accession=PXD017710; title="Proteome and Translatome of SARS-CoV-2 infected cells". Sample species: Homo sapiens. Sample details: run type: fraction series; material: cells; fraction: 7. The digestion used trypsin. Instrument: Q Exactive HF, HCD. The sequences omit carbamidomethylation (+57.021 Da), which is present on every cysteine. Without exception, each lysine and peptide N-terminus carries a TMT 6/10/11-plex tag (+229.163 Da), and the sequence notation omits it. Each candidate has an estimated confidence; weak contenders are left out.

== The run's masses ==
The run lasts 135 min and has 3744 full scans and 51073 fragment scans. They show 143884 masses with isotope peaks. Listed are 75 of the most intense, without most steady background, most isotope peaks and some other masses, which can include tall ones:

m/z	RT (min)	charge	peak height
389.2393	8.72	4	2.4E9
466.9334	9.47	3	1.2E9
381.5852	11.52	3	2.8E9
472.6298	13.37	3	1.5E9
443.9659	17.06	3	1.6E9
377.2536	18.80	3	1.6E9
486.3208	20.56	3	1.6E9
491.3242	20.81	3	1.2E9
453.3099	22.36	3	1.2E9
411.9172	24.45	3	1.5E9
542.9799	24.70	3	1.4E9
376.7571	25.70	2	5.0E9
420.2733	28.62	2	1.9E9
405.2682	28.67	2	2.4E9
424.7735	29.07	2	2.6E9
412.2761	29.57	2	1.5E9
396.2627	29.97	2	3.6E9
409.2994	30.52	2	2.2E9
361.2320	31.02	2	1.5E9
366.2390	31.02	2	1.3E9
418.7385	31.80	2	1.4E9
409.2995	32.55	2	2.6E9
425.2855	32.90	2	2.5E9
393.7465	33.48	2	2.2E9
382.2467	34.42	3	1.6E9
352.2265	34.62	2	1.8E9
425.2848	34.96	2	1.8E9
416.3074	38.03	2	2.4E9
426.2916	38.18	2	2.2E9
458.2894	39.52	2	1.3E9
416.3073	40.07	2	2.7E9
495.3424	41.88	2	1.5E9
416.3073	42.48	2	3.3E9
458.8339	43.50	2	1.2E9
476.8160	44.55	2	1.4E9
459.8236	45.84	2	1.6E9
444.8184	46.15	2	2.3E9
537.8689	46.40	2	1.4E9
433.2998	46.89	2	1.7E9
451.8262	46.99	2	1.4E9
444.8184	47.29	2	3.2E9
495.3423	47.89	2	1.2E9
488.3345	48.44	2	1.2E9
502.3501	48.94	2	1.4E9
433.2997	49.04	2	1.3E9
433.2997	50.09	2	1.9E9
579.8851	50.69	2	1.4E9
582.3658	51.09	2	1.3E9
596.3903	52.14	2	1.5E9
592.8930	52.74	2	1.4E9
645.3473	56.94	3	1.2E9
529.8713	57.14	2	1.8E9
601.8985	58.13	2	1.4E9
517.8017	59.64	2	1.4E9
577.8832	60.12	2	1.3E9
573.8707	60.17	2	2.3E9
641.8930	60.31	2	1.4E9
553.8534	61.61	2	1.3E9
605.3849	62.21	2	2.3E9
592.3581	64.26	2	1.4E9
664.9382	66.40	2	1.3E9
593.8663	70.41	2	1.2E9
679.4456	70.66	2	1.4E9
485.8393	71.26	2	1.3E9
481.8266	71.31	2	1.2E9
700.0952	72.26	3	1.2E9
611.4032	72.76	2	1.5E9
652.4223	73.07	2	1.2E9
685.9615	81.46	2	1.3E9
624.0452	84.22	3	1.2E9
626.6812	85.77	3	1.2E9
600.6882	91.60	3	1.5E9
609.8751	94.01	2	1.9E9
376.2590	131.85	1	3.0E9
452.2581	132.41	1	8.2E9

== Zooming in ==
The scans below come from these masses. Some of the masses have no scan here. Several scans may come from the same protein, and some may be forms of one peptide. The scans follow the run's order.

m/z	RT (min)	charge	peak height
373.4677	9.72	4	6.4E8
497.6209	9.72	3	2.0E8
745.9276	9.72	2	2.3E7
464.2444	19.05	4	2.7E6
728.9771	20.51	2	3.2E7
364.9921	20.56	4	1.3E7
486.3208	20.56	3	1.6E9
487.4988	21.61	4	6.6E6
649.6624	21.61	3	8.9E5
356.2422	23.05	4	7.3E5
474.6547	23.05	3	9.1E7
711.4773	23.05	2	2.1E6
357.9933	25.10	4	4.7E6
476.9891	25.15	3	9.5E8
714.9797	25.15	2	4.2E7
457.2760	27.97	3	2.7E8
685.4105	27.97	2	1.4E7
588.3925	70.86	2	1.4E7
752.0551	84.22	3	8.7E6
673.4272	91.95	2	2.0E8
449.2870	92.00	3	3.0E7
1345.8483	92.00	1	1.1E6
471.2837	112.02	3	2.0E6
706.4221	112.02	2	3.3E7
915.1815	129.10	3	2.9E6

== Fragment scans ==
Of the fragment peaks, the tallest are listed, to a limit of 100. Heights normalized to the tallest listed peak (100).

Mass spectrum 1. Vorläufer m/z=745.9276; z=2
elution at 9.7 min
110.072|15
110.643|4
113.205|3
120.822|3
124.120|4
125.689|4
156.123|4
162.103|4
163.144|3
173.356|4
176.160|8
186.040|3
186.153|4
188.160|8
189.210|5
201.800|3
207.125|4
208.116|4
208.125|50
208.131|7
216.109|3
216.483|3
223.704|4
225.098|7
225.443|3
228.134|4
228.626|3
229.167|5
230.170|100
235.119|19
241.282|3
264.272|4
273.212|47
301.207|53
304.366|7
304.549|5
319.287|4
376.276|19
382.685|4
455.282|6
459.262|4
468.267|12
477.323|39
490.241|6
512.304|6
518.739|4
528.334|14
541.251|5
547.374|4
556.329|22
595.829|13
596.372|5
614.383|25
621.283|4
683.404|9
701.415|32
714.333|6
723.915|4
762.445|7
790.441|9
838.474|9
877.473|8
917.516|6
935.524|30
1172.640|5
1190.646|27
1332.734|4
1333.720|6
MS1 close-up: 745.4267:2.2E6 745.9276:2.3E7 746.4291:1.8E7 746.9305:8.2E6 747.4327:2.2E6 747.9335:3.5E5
Peak identities: 376.276 -> y1 | 477.323 -> y2 | 614.383 -> y3 | 701.415 -> y4 | 838.474 -> y5 | 935.524 -> y6 | 468.267 -> y6^2+ | 1190.646 -> y9 | 595.829 -> y9^2+ | 301.207 -> b1 | 455.282 -> b3 | 556.329 -> b4 | 790.441 -> b6 | 877.473 -> b7 | 596.372 -> y3-H2O | 683.404 -> y4-H2O | 917.516 -> y6-H2O | 459.262 -> y6-H2O^2+ | 1172.640 -> y9-H2O | 273.212 -> a1 | 528.334 -> a4 | 762.445 -> a6 | 207.125 -> internal PH-CO | 225.098 -> internal HS | 235.119 -> internal PH | 490.241 -> internal PGTPH | 110.072 -> immonium H | 230.170 -> cleaved tag
Likeliest peptide: APGTPHSHTK, very high
Source protein: Large ribosomal subunit protein eL18 (RPL18, Q07020)

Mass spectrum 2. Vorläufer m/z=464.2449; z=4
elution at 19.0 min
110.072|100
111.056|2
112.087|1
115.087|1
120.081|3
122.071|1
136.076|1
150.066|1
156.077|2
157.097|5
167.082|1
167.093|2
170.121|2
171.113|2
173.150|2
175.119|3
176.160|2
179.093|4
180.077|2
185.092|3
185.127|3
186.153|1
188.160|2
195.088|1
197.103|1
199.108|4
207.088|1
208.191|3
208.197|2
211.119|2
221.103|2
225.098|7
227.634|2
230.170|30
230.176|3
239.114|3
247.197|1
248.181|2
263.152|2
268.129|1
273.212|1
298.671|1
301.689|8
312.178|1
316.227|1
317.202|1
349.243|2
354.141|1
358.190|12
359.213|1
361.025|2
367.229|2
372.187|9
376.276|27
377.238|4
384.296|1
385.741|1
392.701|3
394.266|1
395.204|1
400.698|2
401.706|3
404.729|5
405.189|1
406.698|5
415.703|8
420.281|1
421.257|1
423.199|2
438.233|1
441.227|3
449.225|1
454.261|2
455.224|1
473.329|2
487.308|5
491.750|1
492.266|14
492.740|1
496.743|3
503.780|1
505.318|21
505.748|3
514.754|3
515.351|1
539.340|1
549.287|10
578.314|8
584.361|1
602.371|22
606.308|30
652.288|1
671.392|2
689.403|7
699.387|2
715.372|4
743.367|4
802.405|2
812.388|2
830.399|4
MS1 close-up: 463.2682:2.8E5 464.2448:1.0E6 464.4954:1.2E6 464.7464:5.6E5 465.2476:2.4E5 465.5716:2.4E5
Peak identities: 376.276 -> y1 | 505.318 -> y2 | 602.371 -> y3 | 301.689 -> y3^2+ | 689.403 -> y4 | 377.238 -> b1 | 492.266 -> b2 | 549.287 -> b3 | 606.308 -> b4 | 743.367 -> b5 | 372.187 -> b5^2+ | 830.399 -> b6 | 415.703 -> b6^2+ | 514.754 -> b8^2+ | 487.308 -> y2-H2O | 584.361 -> y3-H2O | 671.392 -> y4-H2O | 404.729 -> y5-H2O^2+ | 503.780 -> y7-H2O^2+ | 812.388 -> b6-H2O | 406.698 -> b6-H2O^2+ | 455.224 -> b7-H2O^2+ | 505.748 -> b8-H2O^2+ | 349.243 -> a1 | 578.314 -> a4 | 715.372 -> a5 | 802.405 -> a6 | 157.097 -> internal SP-CO | 167.082 -> internal SP-H2O | 167.093 -> internal GH-CO | 171.113 -> internal PT-CO | 185.092 -> internal SP | 195.088 -> internal GH | 197.103 -> internal HS-CO | 199.108 -> internal PT | 207.088 -> internal HS-H2O | 211.119 -> internal TH-CO | 221.103 -> internal TH-H2O | 225.098 -> internal HS | 239.114 -> internal TH | 423.199 -> internal HSPT | 110.072 -> immonium H | 120.081 -> immonium F | 230.170 -> cleaved tag
Likeliest peptide: FN[Deamidated]GGHSPTHSPEK, very high
Source protein: CD2-associated protein (CD2AP, Q9Y5K6)

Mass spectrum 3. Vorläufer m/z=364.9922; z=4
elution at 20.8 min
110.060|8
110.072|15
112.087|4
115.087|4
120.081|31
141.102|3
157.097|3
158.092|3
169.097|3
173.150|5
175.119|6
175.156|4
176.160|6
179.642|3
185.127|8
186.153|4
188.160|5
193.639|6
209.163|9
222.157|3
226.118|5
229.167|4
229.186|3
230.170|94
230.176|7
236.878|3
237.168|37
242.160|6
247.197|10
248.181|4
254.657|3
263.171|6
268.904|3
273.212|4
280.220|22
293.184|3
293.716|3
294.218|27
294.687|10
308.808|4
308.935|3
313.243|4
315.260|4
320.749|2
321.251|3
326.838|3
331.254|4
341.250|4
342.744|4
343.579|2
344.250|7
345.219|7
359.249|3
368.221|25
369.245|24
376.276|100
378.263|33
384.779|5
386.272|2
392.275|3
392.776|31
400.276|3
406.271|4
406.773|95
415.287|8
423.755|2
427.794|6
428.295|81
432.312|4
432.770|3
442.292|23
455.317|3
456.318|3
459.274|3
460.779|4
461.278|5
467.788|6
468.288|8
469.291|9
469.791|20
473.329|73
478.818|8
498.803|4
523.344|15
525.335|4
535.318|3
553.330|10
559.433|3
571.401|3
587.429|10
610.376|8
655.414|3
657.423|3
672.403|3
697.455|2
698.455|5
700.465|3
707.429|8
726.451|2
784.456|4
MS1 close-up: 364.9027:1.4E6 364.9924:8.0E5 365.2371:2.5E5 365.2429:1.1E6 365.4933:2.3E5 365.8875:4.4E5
Peak identities: 376.276 -> y1 | 473.329 -> y2 | 237.168 -> y2^2+ | 587.429 -> b1 | 294.218 -> b1^2+ | 342.744 -> b2^2+ | 378.263 -> b3^2+ | 406.773 -> b4^2+ | 442.292 -> b5^2+ | 359.249 -> y1-NH3 | 455.317 -> y2-H2O | 559.433 -> a1 | 226.118 -> internal PAG | 230.170 -> cleaved tag
Likeliest peptide: KPAGATPK, very high
Source protein: Histone H1.5 (H1-5, P16401)

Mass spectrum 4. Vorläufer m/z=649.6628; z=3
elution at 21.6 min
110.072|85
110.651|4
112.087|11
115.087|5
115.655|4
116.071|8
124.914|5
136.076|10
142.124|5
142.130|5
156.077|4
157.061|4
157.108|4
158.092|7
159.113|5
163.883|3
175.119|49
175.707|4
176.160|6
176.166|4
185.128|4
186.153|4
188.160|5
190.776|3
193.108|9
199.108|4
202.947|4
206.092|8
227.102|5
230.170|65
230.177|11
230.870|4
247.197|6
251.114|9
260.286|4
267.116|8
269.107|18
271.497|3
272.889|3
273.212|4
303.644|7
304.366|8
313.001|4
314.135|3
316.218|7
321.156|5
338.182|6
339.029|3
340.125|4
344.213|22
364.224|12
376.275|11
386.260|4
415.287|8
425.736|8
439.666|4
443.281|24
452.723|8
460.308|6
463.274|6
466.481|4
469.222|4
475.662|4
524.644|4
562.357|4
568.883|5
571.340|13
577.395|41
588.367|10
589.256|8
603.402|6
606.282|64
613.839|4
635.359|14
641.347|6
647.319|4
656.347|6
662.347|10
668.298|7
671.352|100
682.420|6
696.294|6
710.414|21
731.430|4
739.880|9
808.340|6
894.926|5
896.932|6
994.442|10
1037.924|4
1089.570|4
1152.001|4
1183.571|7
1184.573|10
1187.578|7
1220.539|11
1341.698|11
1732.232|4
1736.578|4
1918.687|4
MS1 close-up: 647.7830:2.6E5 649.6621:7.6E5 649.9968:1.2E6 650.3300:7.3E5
Peak identities: 175.119 -> y1 | 338.182 -> y2 | 469.222 -> y3 | 606.282 -> y4 | 303.644 -> y4^2+ | 808.340 -> y6 | 994.442 -> y8 | 1220.539 -> y10 | 344.213 -> b1 | 443.281 -> b2 | 571.340 -> b3 | 364.224 -> b4^2+ | 613.839 -> b9^2+ | 1341.698 -> b10 | 671.352 -> b10^2+ | 739.880 -> b11^2+ | 157.108 -> y1-H2O | 158.092 -> y1-NH3 | 321.156 -> y2-NH3 | 589.256 -> y4-NH3 | 710.414 -> b4-NH3 | 662.347 -> b10-H2O^2+ | 316.218 -> a1 | 415.287 -> a2 | 199.108 -> internal PE-CO | 227.102 -> internal PE | 269.107 -> internal HM | 314.135 -> internal PES | 340.125 -> internal SDH | 110.072 -> immonium H | 112.087 -> immonium R-NH3 | 136.076 -> immonium Y | 230.170 -> cleaved tag
Likeliest peptide: NVQRPESVSDHMYR, very high
Source protein: 5'-deoxynucleotidase HDDC2 (HDDC2, Q7Z4H3)

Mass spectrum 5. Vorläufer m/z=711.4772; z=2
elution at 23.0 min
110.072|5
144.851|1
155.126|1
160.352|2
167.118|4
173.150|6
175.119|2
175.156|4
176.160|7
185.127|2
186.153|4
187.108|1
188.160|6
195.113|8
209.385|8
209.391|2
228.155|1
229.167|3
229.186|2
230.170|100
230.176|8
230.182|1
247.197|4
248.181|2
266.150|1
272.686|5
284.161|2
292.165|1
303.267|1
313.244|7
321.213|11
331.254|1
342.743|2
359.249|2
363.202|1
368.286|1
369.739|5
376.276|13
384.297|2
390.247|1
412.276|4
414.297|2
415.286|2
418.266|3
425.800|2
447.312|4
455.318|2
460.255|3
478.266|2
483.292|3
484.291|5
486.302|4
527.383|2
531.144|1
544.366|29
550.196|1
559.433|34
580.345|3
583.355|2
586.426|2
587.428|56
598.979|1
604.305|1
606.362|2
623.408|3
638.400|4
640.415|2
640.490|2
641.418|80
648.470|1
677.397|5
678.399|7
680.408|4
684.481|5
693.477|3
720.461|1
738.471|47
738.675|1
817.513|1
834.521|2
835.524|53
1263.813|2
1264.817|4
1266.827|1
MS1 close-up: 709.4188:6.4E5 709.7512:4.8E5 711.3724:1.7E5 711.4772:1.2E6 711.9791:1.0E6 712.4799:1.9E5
Peak identities: 376.276 -> y1 | 447.312 -> y2 | 544.366 -> y3 | 641.418 -> y4 | 321.213 -> y4^2+ | 738.471 -> y5 | 369.739 -> y5^2+ | 835.524 -> y6 | 418.266 -> y6^2+ | 587.428 -> b1 | 684.481 -> b2 | 359.249 -> y1-NH3 | 623.408 -> y4-H2O | 559.433 -> a1 | 167.118 -> internal PP-CO | 195.113 -> internal PP | 266.150 -> internal PPA | 292.165 -> internal PPP | 363.202 -> internal PPPA | 460.255 -> internal PPPPA | 230.170 -> cleaved tag
Likeliest peptide: KPPPPAK, very high
Source protein: CD2-associated protein (CD2AP, Q9Y5K6)

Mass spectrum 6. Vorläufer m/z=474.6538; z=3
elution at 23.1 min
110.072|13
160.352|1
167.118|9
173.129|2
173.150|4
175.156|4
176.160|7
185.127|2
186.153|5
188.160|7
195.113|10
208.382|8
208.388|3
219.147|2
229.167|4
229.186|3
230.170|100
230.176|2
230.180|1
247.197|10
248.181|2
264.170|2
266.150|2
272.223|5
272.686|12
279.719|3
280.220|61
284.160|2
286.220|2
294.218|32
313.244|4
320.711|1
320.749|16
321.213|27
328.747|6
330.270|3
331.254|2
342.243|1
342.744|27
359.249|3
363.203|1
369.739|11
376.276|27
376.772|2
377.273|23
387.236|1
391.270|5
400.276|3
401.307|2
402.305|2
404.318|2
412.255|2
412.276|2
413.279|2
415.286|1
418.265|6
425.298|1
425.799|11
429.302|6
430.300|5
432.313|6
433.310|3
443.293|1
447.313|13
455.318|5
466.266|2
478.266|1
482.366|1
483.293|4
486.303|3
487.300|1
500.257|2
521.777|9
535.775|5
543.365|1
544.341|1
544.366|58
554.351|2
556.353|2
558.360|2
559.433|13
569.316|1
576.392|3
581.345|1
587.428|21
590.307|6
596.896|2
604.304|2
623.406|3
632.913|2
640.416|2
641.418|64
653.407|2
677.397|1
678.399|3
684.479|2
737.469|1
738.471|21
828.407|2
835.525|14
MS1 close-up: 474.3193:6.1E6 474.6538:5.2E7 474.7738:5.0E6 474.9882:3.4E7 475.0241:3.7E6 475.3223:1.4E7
Same neutral mass as scan 5, in a different charge state and at about the same time. Recurring here: that scan's y2, y3, y4, y4^2+, y5, y5^2+, y6 and y6^2+.
Peak identities: 376.276 -> y1 | 447.313 -> y2 | 544.366 -> y3 | 272.686 -> y3^2+ | 641.418 -> y4 | 321.213 -> y4^2+ | 738.471 -> y5 | 369.739 -> y5^2+ | 835.525 -> y6 | 418.265 -> y6^2+ | 587.428 -> b1 | 294.218 -> b1^2+ | 684.479 -> b2 | 342.744 -> b2^2+ | 391.270 -> b3^2+ | 359.249 -> y1-NH3 | 429.302 -> y2-H2O | 264.170 -> y3-NH3^2+ | 623.406 -> y4-H2O | 559.433 -> a1 | 167.118 -> internal PP-CO | 195.113 -> internal PP | 266.150 -> internal PPA | 363.203 -> internal PPPA | 230.170 -> cleaved tag
Likeliest peptide: KPPPPAK, very high
Source protein: CD2-associated protein (CD2AP, Q9Y5K6)

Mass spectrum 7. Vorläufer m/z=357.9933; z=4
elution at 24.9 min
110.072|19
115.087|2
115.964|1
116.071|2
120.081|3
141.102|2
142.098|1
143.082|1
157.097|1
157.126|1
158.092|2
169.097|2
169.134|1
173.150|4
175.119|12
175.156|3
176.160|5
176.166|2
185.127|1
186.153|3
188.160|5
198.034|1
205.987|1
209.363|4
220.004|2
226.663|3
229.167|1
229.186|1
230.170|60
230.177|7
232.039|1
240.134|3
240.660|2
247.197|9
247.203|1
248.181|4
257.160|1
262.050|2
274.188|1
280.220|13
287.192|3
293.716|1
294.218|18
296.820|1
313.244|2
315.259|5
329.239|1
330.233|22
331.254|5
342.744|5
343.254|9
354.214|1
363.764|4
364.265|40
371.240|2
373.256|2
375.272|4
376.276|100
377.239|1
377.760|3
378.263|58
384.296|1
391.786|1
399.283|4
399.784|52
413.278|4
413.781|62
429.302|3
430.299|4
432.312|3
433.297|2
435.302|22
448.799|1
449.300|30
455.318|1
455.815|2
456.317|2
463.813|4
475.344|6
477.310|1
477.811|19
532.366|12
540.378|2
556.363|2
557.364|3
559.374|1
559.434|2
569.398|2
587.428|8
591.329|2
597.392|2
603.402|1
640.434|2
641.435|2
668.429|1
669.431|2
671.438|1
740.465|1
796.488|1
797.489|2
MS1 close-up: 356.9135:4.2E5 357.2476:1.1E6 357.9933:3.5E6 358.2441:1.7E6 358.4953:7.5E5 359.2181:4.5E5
Peak identities: 376.276 -> y1 | 475.344 -> y2 | 532.366 -> y3 | 603.402 -> y4 | 587.428 -> b1 | 294.218 -> b1^2+ | 342.744 -> b2^2+ | 378.263 -> b3^2+ | 413.781 -> b4^2+ | 449.300 -> b5^2+ | 477.811 -> b6^2+ | 559.434 -> a1 | 115.087 -> internal AA-CO | 141.102 -> internal PA-CO | 143.082 -> internal AA | 157.097 -> internal GV | 169.097 -> internal PA | 240.134 -> internal PAA | 230.170 -> cleaved tag
Likeliest peptide: KPAAAGVK, very high
Source protein: Histone H1.5 (H1-5, P16401)

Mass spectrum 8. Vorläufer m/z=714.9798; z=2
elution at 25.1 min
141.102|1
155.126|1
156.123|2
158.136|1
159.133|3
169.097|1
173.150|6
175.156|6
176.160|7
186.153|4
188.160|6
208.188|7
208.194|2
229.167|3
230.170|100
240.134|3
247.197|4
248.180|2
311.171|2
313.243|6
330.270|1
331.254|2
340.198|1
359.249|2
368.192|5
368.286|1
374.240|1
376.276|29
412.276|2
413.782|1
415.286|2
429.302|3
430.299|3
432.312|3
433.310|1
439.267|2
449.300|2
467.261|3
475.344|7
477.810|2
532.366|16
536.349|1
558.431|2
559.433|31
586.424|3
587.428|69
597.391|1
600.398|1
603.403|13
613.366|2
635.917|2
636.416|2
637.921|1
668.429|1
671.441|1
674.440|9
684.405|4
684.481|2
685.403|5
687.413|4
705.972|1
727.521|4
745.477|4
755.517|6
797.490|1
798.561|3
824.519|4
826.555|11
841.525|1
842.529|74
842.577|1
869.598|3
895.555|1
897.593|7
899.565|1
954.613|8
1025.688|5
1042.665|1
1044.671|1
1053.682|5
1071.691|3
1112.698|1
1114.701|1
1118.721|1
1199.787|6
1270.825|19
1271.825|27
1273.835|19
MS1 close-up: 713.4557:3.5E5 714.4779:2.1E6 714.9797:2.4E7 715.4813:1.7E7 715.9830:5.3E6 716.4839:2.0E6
The same neutral mass as scan 7, at another charge and at about the same time. Recurring here: scan 7's b1, b4^2+, b5^2+, b6^2+, y1, y2, y3 and y4.
Peak identities: 376.276 -> y1 | 475.344 -> y2 | 532.366 -> y3 | 603.403 -> y4 | 674.440 -> y5 | 745.477 -> y6 | 842.529 -> y7 | 587.428 -> b1 | 684.481 -> b2 | 755.517 -> b3 | 826.555 -> b4 | 413.782 -> b4^2+ | 897.593 -> b5 | 449.300 -> b5^2+ | 954.613 -> b6 | 477.810 -> b6^2+ | 1053.682 -> b7 | 359.249 -> y1-NH3 | 559.433 -> a1 | 727.521 -> a3 | 798.561 -> a4 | 869.598 -> a5 | 1025.688 -> a7 | 705.972 -> parent-H2O^2+ | 141.102 -> internal PA-CO | 169.097 -> internal PA | 240.134 -> internal PAA | 311.171 -> internal PAAA | 368.192 -> internal PAAAG | 467.261 -> internal PAAAGV | 230.170 -> cleaved tag
Likeliest peptide: KPAAAGVK, very high
Source protein: Histone H1.5 (H1-5, P16401)

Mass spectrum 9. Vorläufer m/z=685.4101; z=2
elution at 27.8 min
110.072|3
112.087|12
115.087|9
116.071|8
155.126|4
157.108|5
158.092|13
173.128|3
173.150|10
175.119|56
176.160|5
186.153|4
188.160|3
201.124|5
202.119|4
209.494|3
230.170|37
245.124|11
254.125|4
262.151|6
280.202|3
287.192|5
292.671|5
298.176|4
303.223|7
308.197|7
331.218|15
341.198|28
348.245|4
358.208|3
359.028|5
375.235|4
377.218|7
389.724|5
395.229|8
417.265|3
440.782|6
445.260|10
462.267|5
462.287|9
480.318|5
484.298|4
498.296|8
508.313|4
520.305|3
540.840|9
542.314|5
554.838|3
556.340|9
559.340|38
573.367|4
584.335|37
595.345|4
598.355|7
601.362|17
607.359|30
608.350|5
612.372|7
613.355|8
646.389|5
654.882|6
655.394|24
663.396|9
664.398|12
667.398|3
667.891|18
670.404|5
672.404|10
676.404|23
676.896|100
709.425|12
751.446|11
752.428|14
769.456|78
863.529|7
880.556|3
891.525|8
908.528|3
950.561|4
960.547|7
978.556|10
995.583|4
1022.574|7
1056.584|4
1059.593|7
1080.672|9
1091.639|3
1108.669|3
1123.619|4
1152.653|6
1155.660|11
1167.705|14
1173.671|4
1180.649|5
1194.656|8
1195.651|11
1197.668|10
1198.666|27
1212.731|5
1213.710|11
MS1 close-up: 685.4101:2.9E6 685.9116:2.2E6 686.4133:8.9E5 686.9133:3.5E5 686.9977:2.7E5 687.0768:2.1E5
Peak identities: 175.119 -> y1 | 262.151 -> y2 | 375.235 -> y3 | 462.267 -> y4 | 672.404 -> y6 | 769.456 -> y7 | 520.305 -> y9^2+ | 331.218 -> b1 | 445.260 -> b2 | 601.362 -> b3 | 995.583 -> b7 | 498.296 -> b7^2+ | 1108.669 -> b8 | 554.838 -> b8^2+ | 598.355 -> b9^2+ | 157.108 -> y1-H2O | 158.092 -> y1-NH3 | 245.124 -> y2-NH3 | 358.208 -> y3-NH3 | 751.446 -> y7-H2O | 752.428 -> y7-NH3 | 908.528 -> y8-NH3 | 1022.574 -> y9-NH3 | 584.335 -> b3-NH3 | 389.724 -> b5-NH3^2+ | 891.525 -> b6-NH3 | 978.556 -> b7-NH3 | 1091.639 -> b8-NH3 | 303.223 -> a1 | 417.265 -> a2 | 573.367 -> a3 | 1080.672 -> a8 | 676.404 -> parent-H2O^2+ | 676.896 -> parent-NH3^2+ | 173.128 -> internal LS-CO | 201.124 -> internal LS | 298.176 -> internal PLS | 308.197 -> internal PPL | 395.229 -> internal PPLS | 508.313 -> internal PPLSL | 595.345 -> internal PPLSLS | 112.087 -> immonium R-NH3 | 230.170 -> cleaved tag
Likeliest peptide: TNRPPLSLSR, very high
Source protein: Large ribosomal subunit protein eL18 (RPL18, Q07020)

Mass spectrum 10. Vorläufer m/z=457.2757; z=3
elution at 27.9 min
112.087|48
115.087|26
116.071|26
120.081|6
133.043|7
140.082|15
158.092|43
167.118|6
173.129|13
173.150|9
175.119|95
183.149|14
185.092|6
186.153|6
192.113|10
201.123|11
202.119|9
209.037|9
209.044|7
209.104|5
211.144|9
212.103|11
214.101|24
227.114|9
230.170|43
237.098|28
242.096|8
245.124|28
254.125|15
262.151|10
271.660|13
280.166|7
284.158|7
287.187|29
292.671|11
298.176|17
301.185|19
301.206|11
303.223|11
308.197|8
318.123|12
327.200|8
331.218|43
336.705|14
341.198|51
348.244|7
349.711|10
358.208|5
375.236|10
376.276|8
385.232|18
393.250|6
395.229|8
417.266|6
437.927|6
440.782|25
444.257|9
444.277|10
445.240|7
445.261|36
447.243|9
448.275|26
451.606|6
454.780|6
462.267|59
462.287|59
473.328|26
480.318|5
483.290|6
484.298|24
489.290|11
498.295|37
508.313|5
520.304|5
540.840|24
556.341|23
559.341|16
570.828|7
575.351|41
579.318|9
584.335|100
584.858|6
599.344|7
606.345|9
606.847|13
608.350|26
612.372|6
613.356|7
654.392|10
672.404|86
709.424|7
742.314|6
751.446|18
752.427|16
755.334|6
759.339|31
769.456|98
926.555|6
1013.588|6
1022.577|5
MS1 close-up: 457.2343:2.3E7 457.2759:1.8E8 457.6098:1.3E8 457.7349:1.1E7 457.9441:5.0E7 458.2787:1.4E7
The same neutral mass as scan 9, at another charge and at about the same time. Shared peaks include that scan's b7^2+, y1, y2, y3, y4, y6, y7 and y9^2+.
Peak identities: 175.119 -> y1 | 262.151 -> y2 | 375.236 -> y3 | 462.267 -> y4 | 575.351 -> y5 | 672.404 -> y6 | 336.705 -> y6^2+ | 769.456 -> y7 | 385.232 -> y7^2+ | 520.304 -> y9^2+ | 331.218 -> b1 | 445.261 -> b2 | 301.185 -> b3^2+ | 349.711 -> b4^2+ | 454.780 -> b6^2+ | 498.295 -> b7^2+ | 158.092 -> y1-NH3 | 245.124 -> y2-NH3 | 358.208 -> y3-NH3 | 444.257 -> y4-H2O | 445.240 -> y4-NH3 | 654.392 -> y6-H2O | 751.446 -> y7-H2O | 752.427 -> y7-NH3 | 1022.577 -> y9-NH3 | 584.335 -> b3-NH3 | 292.671 -> b3-NH3^2+ | 341.198 -> b4-NH3^2+ | 489.290 -> b7-H2O^2+ | 303.223 -> a1 | 417.266 -> a2 | 173.129 -> internal LS-CO | 183.149 -> internal PL-CO | 201.123 -> internal LS | 211.144 -> internal PL | 280.166 -> internal PLS-H2O | 298.176 -> internal PLS | 308.197 -> internal PPL | 395.229 -> internal PPLS | 508.313 -> internal PPLSL | 112.087 -> immonium R-NH3 | 230.170 -> cleaved tag
Likeliest peptide: TNRPPLSLSR, very high
Source protein: Large ribosomal subunit protein eL18 (RPL18, Q07020)

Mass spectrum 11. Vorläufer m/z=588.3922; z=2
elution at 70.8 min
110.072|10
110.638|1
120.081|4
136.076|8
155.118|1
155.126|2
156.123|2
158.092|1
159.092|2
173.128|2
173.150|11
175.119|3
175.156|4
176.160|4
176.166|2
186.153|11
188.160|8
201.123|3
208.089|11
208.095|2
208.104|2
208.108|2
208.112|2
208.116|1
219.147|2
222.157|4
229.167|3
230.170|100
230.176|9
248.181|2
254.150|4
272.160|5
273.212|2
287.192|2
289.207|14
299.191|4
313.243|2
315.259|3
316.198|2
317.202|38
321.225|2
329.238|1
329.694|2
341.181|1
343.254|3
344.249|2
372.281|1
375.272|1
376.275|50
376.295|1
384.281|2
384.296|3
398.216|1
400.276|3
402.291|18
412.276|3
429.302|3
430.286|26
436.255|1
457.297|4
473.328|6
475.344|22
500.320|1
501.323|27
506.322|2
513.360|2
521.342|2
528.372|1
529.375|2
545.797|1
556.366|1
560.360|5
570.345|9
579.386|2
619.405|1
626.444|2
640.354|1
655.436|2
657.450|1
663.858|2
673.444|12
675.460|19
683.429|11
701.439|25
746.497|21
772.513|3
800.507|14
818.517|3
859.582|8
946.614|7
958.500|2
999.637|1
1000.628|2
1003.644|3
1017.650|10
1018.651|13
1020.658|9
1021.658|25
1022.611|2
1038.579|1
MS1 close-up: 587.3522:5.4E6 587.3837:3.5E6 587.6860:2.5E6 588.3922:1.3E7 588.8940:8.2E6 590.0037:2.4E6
Peak identities: 376.275 -> y1 | 475.344 -> y2 | 675.460 -> y4 | 746.497 -> y5 | 859.582 -> y6 | 317.202 -> b1 | 430.286 -> b2 | 501.323 -> b3 | 701.439 -> b5 | 800.507 -> b6 | 657.450 -> y4-H2O | 412.276 -> b2-H2O | 570.345 -> b4-H2O | 683.429 -> b5-H2O | 289.207 -> a1 | 402.291 -> a2 | 473.328 -> a3 | 673.444 -> a5 | 772.513 -> a6 | 579.386 -> parent-H2O^2+ | 173.128 -> internal SL-CO | 201.123 -> internal SL | 254.150 -> internal IAS-H2O | 272.160 -> internal IAS | 230.170 -> cleaved tag
Likeliest peptide: SIASLVK, low
Source protein: REST corepressor 1 (RCOR1, Q9UKL0), if the peptide is right

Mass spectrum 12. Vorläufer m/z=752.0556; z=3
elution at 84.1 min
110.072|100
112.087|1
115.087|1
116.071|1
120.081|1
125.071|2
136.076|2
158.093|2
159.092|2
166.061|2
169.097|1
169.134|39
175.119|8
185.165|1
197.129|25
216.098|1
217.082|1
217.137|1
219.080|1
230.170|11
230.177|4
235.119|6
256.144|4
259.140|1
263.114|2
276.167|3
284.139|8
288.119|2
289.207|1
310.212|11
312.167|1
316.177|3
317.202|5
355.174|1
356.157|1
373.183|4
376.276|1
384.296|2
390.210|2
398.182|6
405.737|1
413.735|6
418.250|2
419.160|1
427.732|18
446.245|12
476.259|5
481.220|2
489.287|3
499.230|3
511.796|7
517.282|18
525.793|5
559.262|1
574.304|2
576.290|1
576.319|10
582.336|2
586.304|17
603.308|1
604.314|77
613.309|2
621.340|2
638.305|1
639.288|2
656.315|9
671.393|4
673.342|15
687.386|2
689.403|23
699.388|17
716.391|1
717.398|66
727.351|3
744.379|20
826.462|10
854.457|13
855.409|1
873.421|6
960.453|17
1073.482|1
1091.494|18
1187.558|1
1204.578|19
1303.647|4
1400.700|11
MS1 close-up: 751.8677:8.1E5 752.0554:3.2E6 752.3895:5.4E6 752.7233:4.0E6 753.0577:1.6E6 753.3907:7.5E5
Peak identities: 175.119 -> y1 | 276.167 -> y2 | 390.210 -> y3 | 576.290 -> y4 | 673.342 -> y5 | 744.379 -> y6 | 873.421 -> y7 | 960.453 -> y8 | 1091.494 -> y9 | 1204.578 -> y10 | 1303.647 -> y11 | 1400.700 -> y12 | 317.202 -> b1 | 446.245 -> b2 | 517.282 -> b3 | 604.314 -> b4 | 717.398 -> b5 | 854.457 -> b6 | 427.732 -> b6^2+ | 476.259 -> b7^2+ | 525.793 -> b8^2+ | 582.336 -> b9^2+ | 158.093 -> y1-NH3 | 259.140 -> y2-NH3 | 373.183 -> y3-NH3 | 559.262 -> y4-NH3 | 656.315 -> y5-NH3 | 727.351 -> y6-NH3 | 855.409 -> y7-H2O | 1073.482 -> y9-H2O | 1187.558 -> y10-NH3 | 586.304 -> b4-H2O | 699.388 -> b5-H2O | 289.207 -> a1 | 418.250 -> a2 | 489.287 -> a3 | 576.319 -> a4 | 689.403 -> a5 | 826.462 -> a6 | 169.097 -> internal AP | 169.134 -> internal PV-CO | 197.129 -> internal PV | 216.098 -> internal NT | 217.082 -> internal SE | 219.080 -> internal MS | 235.119 -> internal HP | 256.144 -> internal PW-CO | 284.139 -> internal PW | 288.119 -> internal EAS | 310.212 -> internal PVL | 355.174 -> internal APW | 398.182 -> internal PWN | 419.160 -> internal MSEA | 499.230 -> internal PWNT | 110.072 -> immonium H | 112.087 -> immonium R-NH3 | 159.092 -> immonium W | 230.170 -> cleaved tag
Likeliest peptide: SEASLHPVLMSEAPWNTR, very high
Source protein: Actin-like protein 6A (ACTL6A, O96019)

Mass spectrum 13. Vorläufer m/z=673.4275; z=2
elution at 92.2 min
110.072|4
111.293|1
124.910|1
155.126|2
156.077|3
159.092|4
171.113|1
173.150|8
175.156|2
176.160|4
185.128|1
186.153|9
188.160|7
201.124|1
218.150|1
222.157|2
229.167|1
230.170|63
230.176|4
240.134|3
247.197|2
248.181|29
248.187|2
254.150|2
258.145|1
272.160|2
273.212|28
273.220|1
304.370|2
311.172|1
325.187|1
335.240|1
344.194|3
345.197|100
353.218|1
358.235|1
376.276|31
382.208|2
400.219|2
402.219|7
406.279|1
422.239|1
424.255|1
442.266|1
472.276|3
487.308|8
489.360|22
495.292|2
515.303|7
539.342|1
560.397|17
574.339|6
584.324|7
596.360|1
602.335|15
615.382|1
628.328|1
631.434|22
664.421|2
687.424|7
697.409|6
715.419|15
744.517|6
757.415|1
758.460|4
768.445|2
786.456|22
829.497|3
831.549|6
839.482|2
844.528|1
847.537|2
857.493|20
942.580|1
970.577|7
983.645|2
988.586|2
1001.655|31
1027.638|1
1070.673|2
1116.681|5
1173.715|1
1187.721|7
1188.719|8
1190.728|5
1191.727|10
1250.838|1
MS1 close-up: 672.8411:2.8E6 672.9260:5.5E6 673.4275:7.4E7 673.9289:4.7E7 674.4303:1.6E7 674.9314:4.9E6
Peak identities: 376.276 -> y1 | 489.360 -> y2 | 560.397 -> y3 | 631.434 -> y4 | 744.517 -> y5 | 831.549 -> y6 | 1001.655 -> y8 | 345.197 -> b1 | 402.219 -> b2 | 515.303 -> b3 | 602.335 -> b4 | 715.419 -> b5 | 786.456 -> b6 | 857.493 -> b7 | 970.577 -> b8 | 983.645 -> y8-H2O | 584.324 -> b4-H2O | 697.409 -> b5-H2O | 768.445 -> b6-H2O | 839.482 -> b7-H2O | 487.308 -> a3 | 574.339 -> a4 | 687.424 -> a5 | 758.460 -> a6 | 829.497 -> a7 | 942.580 -> a8 | 664.421 -> parent-H2O^2+ | 171.113 -> internal GL | 185.128 -> internal LA | 201.124 -> internal LS | 240.134 -> internal GLS-H2O | 254.150 -> internal SLA-H2O | 258.145 -> internal GLS | 272.160 -> internal SLA | 230.170 -> cleaved tag
Likeliest peptide: N[Deamidated]GLSLAALK, very high
Source protein: Histone H1.5 (H1-5, P16401)

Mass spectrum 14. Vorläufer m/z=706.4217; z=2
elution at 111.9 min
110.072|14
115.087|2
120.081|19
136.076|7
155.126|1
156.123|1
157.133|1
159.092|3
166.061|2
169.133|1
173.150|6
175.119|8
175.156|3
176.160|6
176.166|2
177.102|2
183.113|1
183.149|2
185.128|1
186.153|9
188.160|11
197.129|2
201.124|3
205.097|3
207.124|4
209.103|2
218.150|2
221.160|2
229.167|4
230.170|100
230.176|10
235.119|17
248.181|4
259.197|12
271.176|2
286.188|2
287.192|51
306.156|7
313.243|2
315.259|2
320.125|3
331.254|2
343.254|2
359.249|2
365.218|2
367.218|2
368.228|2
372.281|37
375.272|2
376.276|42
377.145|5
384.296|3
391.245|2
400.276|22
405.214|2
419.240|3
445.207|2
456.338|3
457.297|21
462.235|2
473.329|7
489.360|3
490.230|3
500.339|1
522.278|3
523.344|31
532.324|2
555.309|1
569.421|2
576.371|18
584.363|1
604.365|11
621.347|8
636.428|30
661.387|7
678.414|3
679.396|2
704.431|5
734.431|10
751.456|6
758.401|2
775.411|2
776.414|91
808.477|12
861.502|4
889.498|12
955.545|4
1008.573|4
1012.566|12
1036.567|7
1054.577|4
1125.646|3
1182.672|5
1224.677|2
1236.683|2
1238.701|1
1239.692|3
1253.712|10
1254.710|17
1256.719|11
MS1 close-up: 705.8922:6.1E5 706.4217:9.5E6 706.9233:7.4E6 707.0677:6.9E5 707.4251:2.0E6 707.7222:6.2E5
Peak identities: 376.276 -> y1 | 523.344 -> y2 | 636.428 -> y3 | 751.456 -> y4 | 808.477 -> y5 | 955.545 -> y6 | 1012.566 -> y7 | 1125.646 -> y8 | 287.192 -> b1 | 400.276 -> b2 | 457.297 -> b3 | 604.365 -> b4 | 661.387 -> b5 | 776.414 -> b6 | 889.498 -> b7 | 1036.567 -> b8 | 359.249 -> y1-NH3 | 734.431 -> y4-NH3 | 758.401 -> b6-H2O | 259.197 -> a1 | 372.281 -> a2 | 576.371 -> a4 | 861.502 -> a7 | 1008.573 -> a8 | 177.102 -> internal GF-CO | 205.097 -> internal GF | 320.125 -> internal FGD | 377.145 -> internal GFGD | 120.081 -> immonium F | 230.170 -> cleaved tag
Likeliest peptide: GIGFGDIFK, very high
Source protein: CD2-associated protein (CD2AP, Q9Y5K6)

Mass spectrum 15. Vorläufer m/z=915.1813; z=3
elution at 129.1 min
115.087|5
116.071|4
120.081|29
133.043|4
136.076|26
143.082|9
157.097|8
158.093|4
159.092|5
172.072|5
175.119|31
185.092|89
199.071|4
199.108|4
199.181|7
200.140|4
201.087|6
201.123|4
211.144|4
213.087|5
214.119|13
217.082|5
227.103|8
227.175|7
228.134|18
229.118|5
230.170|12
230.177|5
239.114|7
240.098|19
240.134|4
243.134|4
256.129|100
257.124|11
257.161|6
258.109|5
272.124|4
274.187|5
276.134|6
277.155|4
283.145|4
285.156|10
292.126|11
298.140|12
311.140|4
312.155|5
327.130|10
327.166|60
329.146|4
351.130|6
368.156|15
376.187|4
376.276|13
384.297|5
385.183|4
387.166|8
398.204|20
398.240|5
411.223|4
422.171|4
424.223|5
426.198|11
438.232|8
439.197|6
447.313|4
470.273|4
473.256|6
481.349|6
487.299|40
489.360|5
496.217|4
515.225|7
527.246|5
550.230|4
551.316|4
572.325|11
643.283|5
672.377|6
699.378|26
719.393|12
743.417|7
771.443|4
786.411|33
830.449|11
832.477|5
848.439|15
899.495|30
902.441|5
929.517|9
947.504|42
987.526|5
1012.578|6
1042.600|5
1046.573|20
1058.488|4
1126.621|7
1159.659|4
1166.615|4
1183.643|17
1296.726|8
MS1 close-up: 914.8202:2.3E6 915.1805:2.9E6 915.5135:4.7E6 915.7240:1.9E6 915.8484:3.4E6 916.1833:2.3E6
Peak identities: 175.119 -> y1 | 672.377 -> y6 | 743.417 -> y7 | 830.449 -> y8 | 929.517 -> y9 | 1042.600 -> y10 | 473.256 -> b2 | 572.325 -> b3 | 719.393 -> b4 | 832.477 -> b5 | 947.504 -> b6 | 1046.573 -> b7 | 1159.659 -> b8 | 158.093 -> y1-NH3 | 120.081 -> immonium F | 230.170 -> cleaved tag
Likeliest peptide: NEVFLDVIESVNLLVSANGNVLR, very high
Source protein: AP-1 complex subunit mu-1 (AP1M1, Q9BXS5)

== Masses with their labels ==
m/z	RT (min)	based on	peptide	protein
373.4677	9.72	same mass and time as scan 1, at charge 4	APGTPHSHTK	RPL18
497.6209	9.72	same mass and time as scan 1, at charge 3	APGTPHSHTK	RPL18
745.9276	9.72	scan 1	APGTPHSHTK	RPL18
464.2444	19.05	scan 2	FN[Deamidated]GGHSPTHSPEK	CD2AP
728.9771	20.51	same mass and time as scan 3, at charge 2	KPAGATPK	H1-5
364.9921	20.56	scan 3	KPAGATPK	H1-5
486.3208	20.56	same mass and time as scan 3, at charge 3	KPAGATPK	H1-5
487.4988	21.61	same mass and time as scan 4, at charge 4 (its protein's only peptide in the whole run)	NVQRPESVSDHMYR	HDDC2 (rests on one peptide)
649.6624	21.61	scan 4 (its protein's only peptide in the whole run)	NVQRPESVSDHMYR	HDDC2 (rests on one peptide)
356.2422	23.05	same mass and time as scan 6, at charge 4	KPPPPAK	CD2AP
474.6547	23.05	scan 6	KPPPPAK	CD2AP
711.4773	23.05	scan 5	KPPPPAK	CD2AP
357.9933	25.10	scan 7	KPAAAGVK	H1-5
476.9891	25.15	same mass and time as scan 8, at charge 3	KPAAAGVK	H1-5
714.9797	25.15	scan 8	KPAAAGVK	H1-5
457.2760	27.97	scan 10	TNRPPLSLSR	RPL18
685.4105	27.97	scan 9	TNRPPLSLSR	RPL18
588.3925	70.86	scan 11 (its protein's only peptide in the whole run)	SIASLVK (uncertain)	RCOR1, if the peptide is right (rests on one peptide)
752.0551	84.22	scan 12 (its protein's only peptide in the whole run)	SEASLHPVLMSEAPWNTR	ACTL6A (rests on one peptide)
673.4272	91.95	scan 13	N[Deamidated]GLSLAALK	H1-5
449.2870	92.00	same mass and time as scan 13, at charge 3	N[Deamidated]GLSLAALK	H1-5
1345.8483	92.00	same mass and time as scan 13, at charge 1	N[Deamidated]GLSLAALK	H1-5
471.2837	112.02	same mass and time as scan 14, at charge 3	GIGFGDIFK	CD2AP
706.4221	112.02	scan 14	GIGFGDIFK	CD2AP
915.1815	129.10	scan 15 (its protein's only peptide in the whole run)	NEVFLDVIESVNLLVSANGNVLR	AP1M1 (rests on one peptide)

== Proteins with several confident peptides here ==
- Scans 1, 9 and 10: 2 peptides of Large ribosomal subunit protein eL18 (RPL18, Q07020). These scans cover residues 56-65 and 155-164 of its 188 residues.
- Scans 2, 5, 6 and 14: 3 peptides of CD2-associated protein (CD2AP, Q9Y5K6). These scans cover residues 213-221, 340-346 and 505-517 of its 639 residues.
- Scans 3, 7, 8 and 13: 3 peptides of Histone H1.5 (H1-5, P16401). These scans cover residues 58-66, 133-140 and 161-168 of its 226 residues.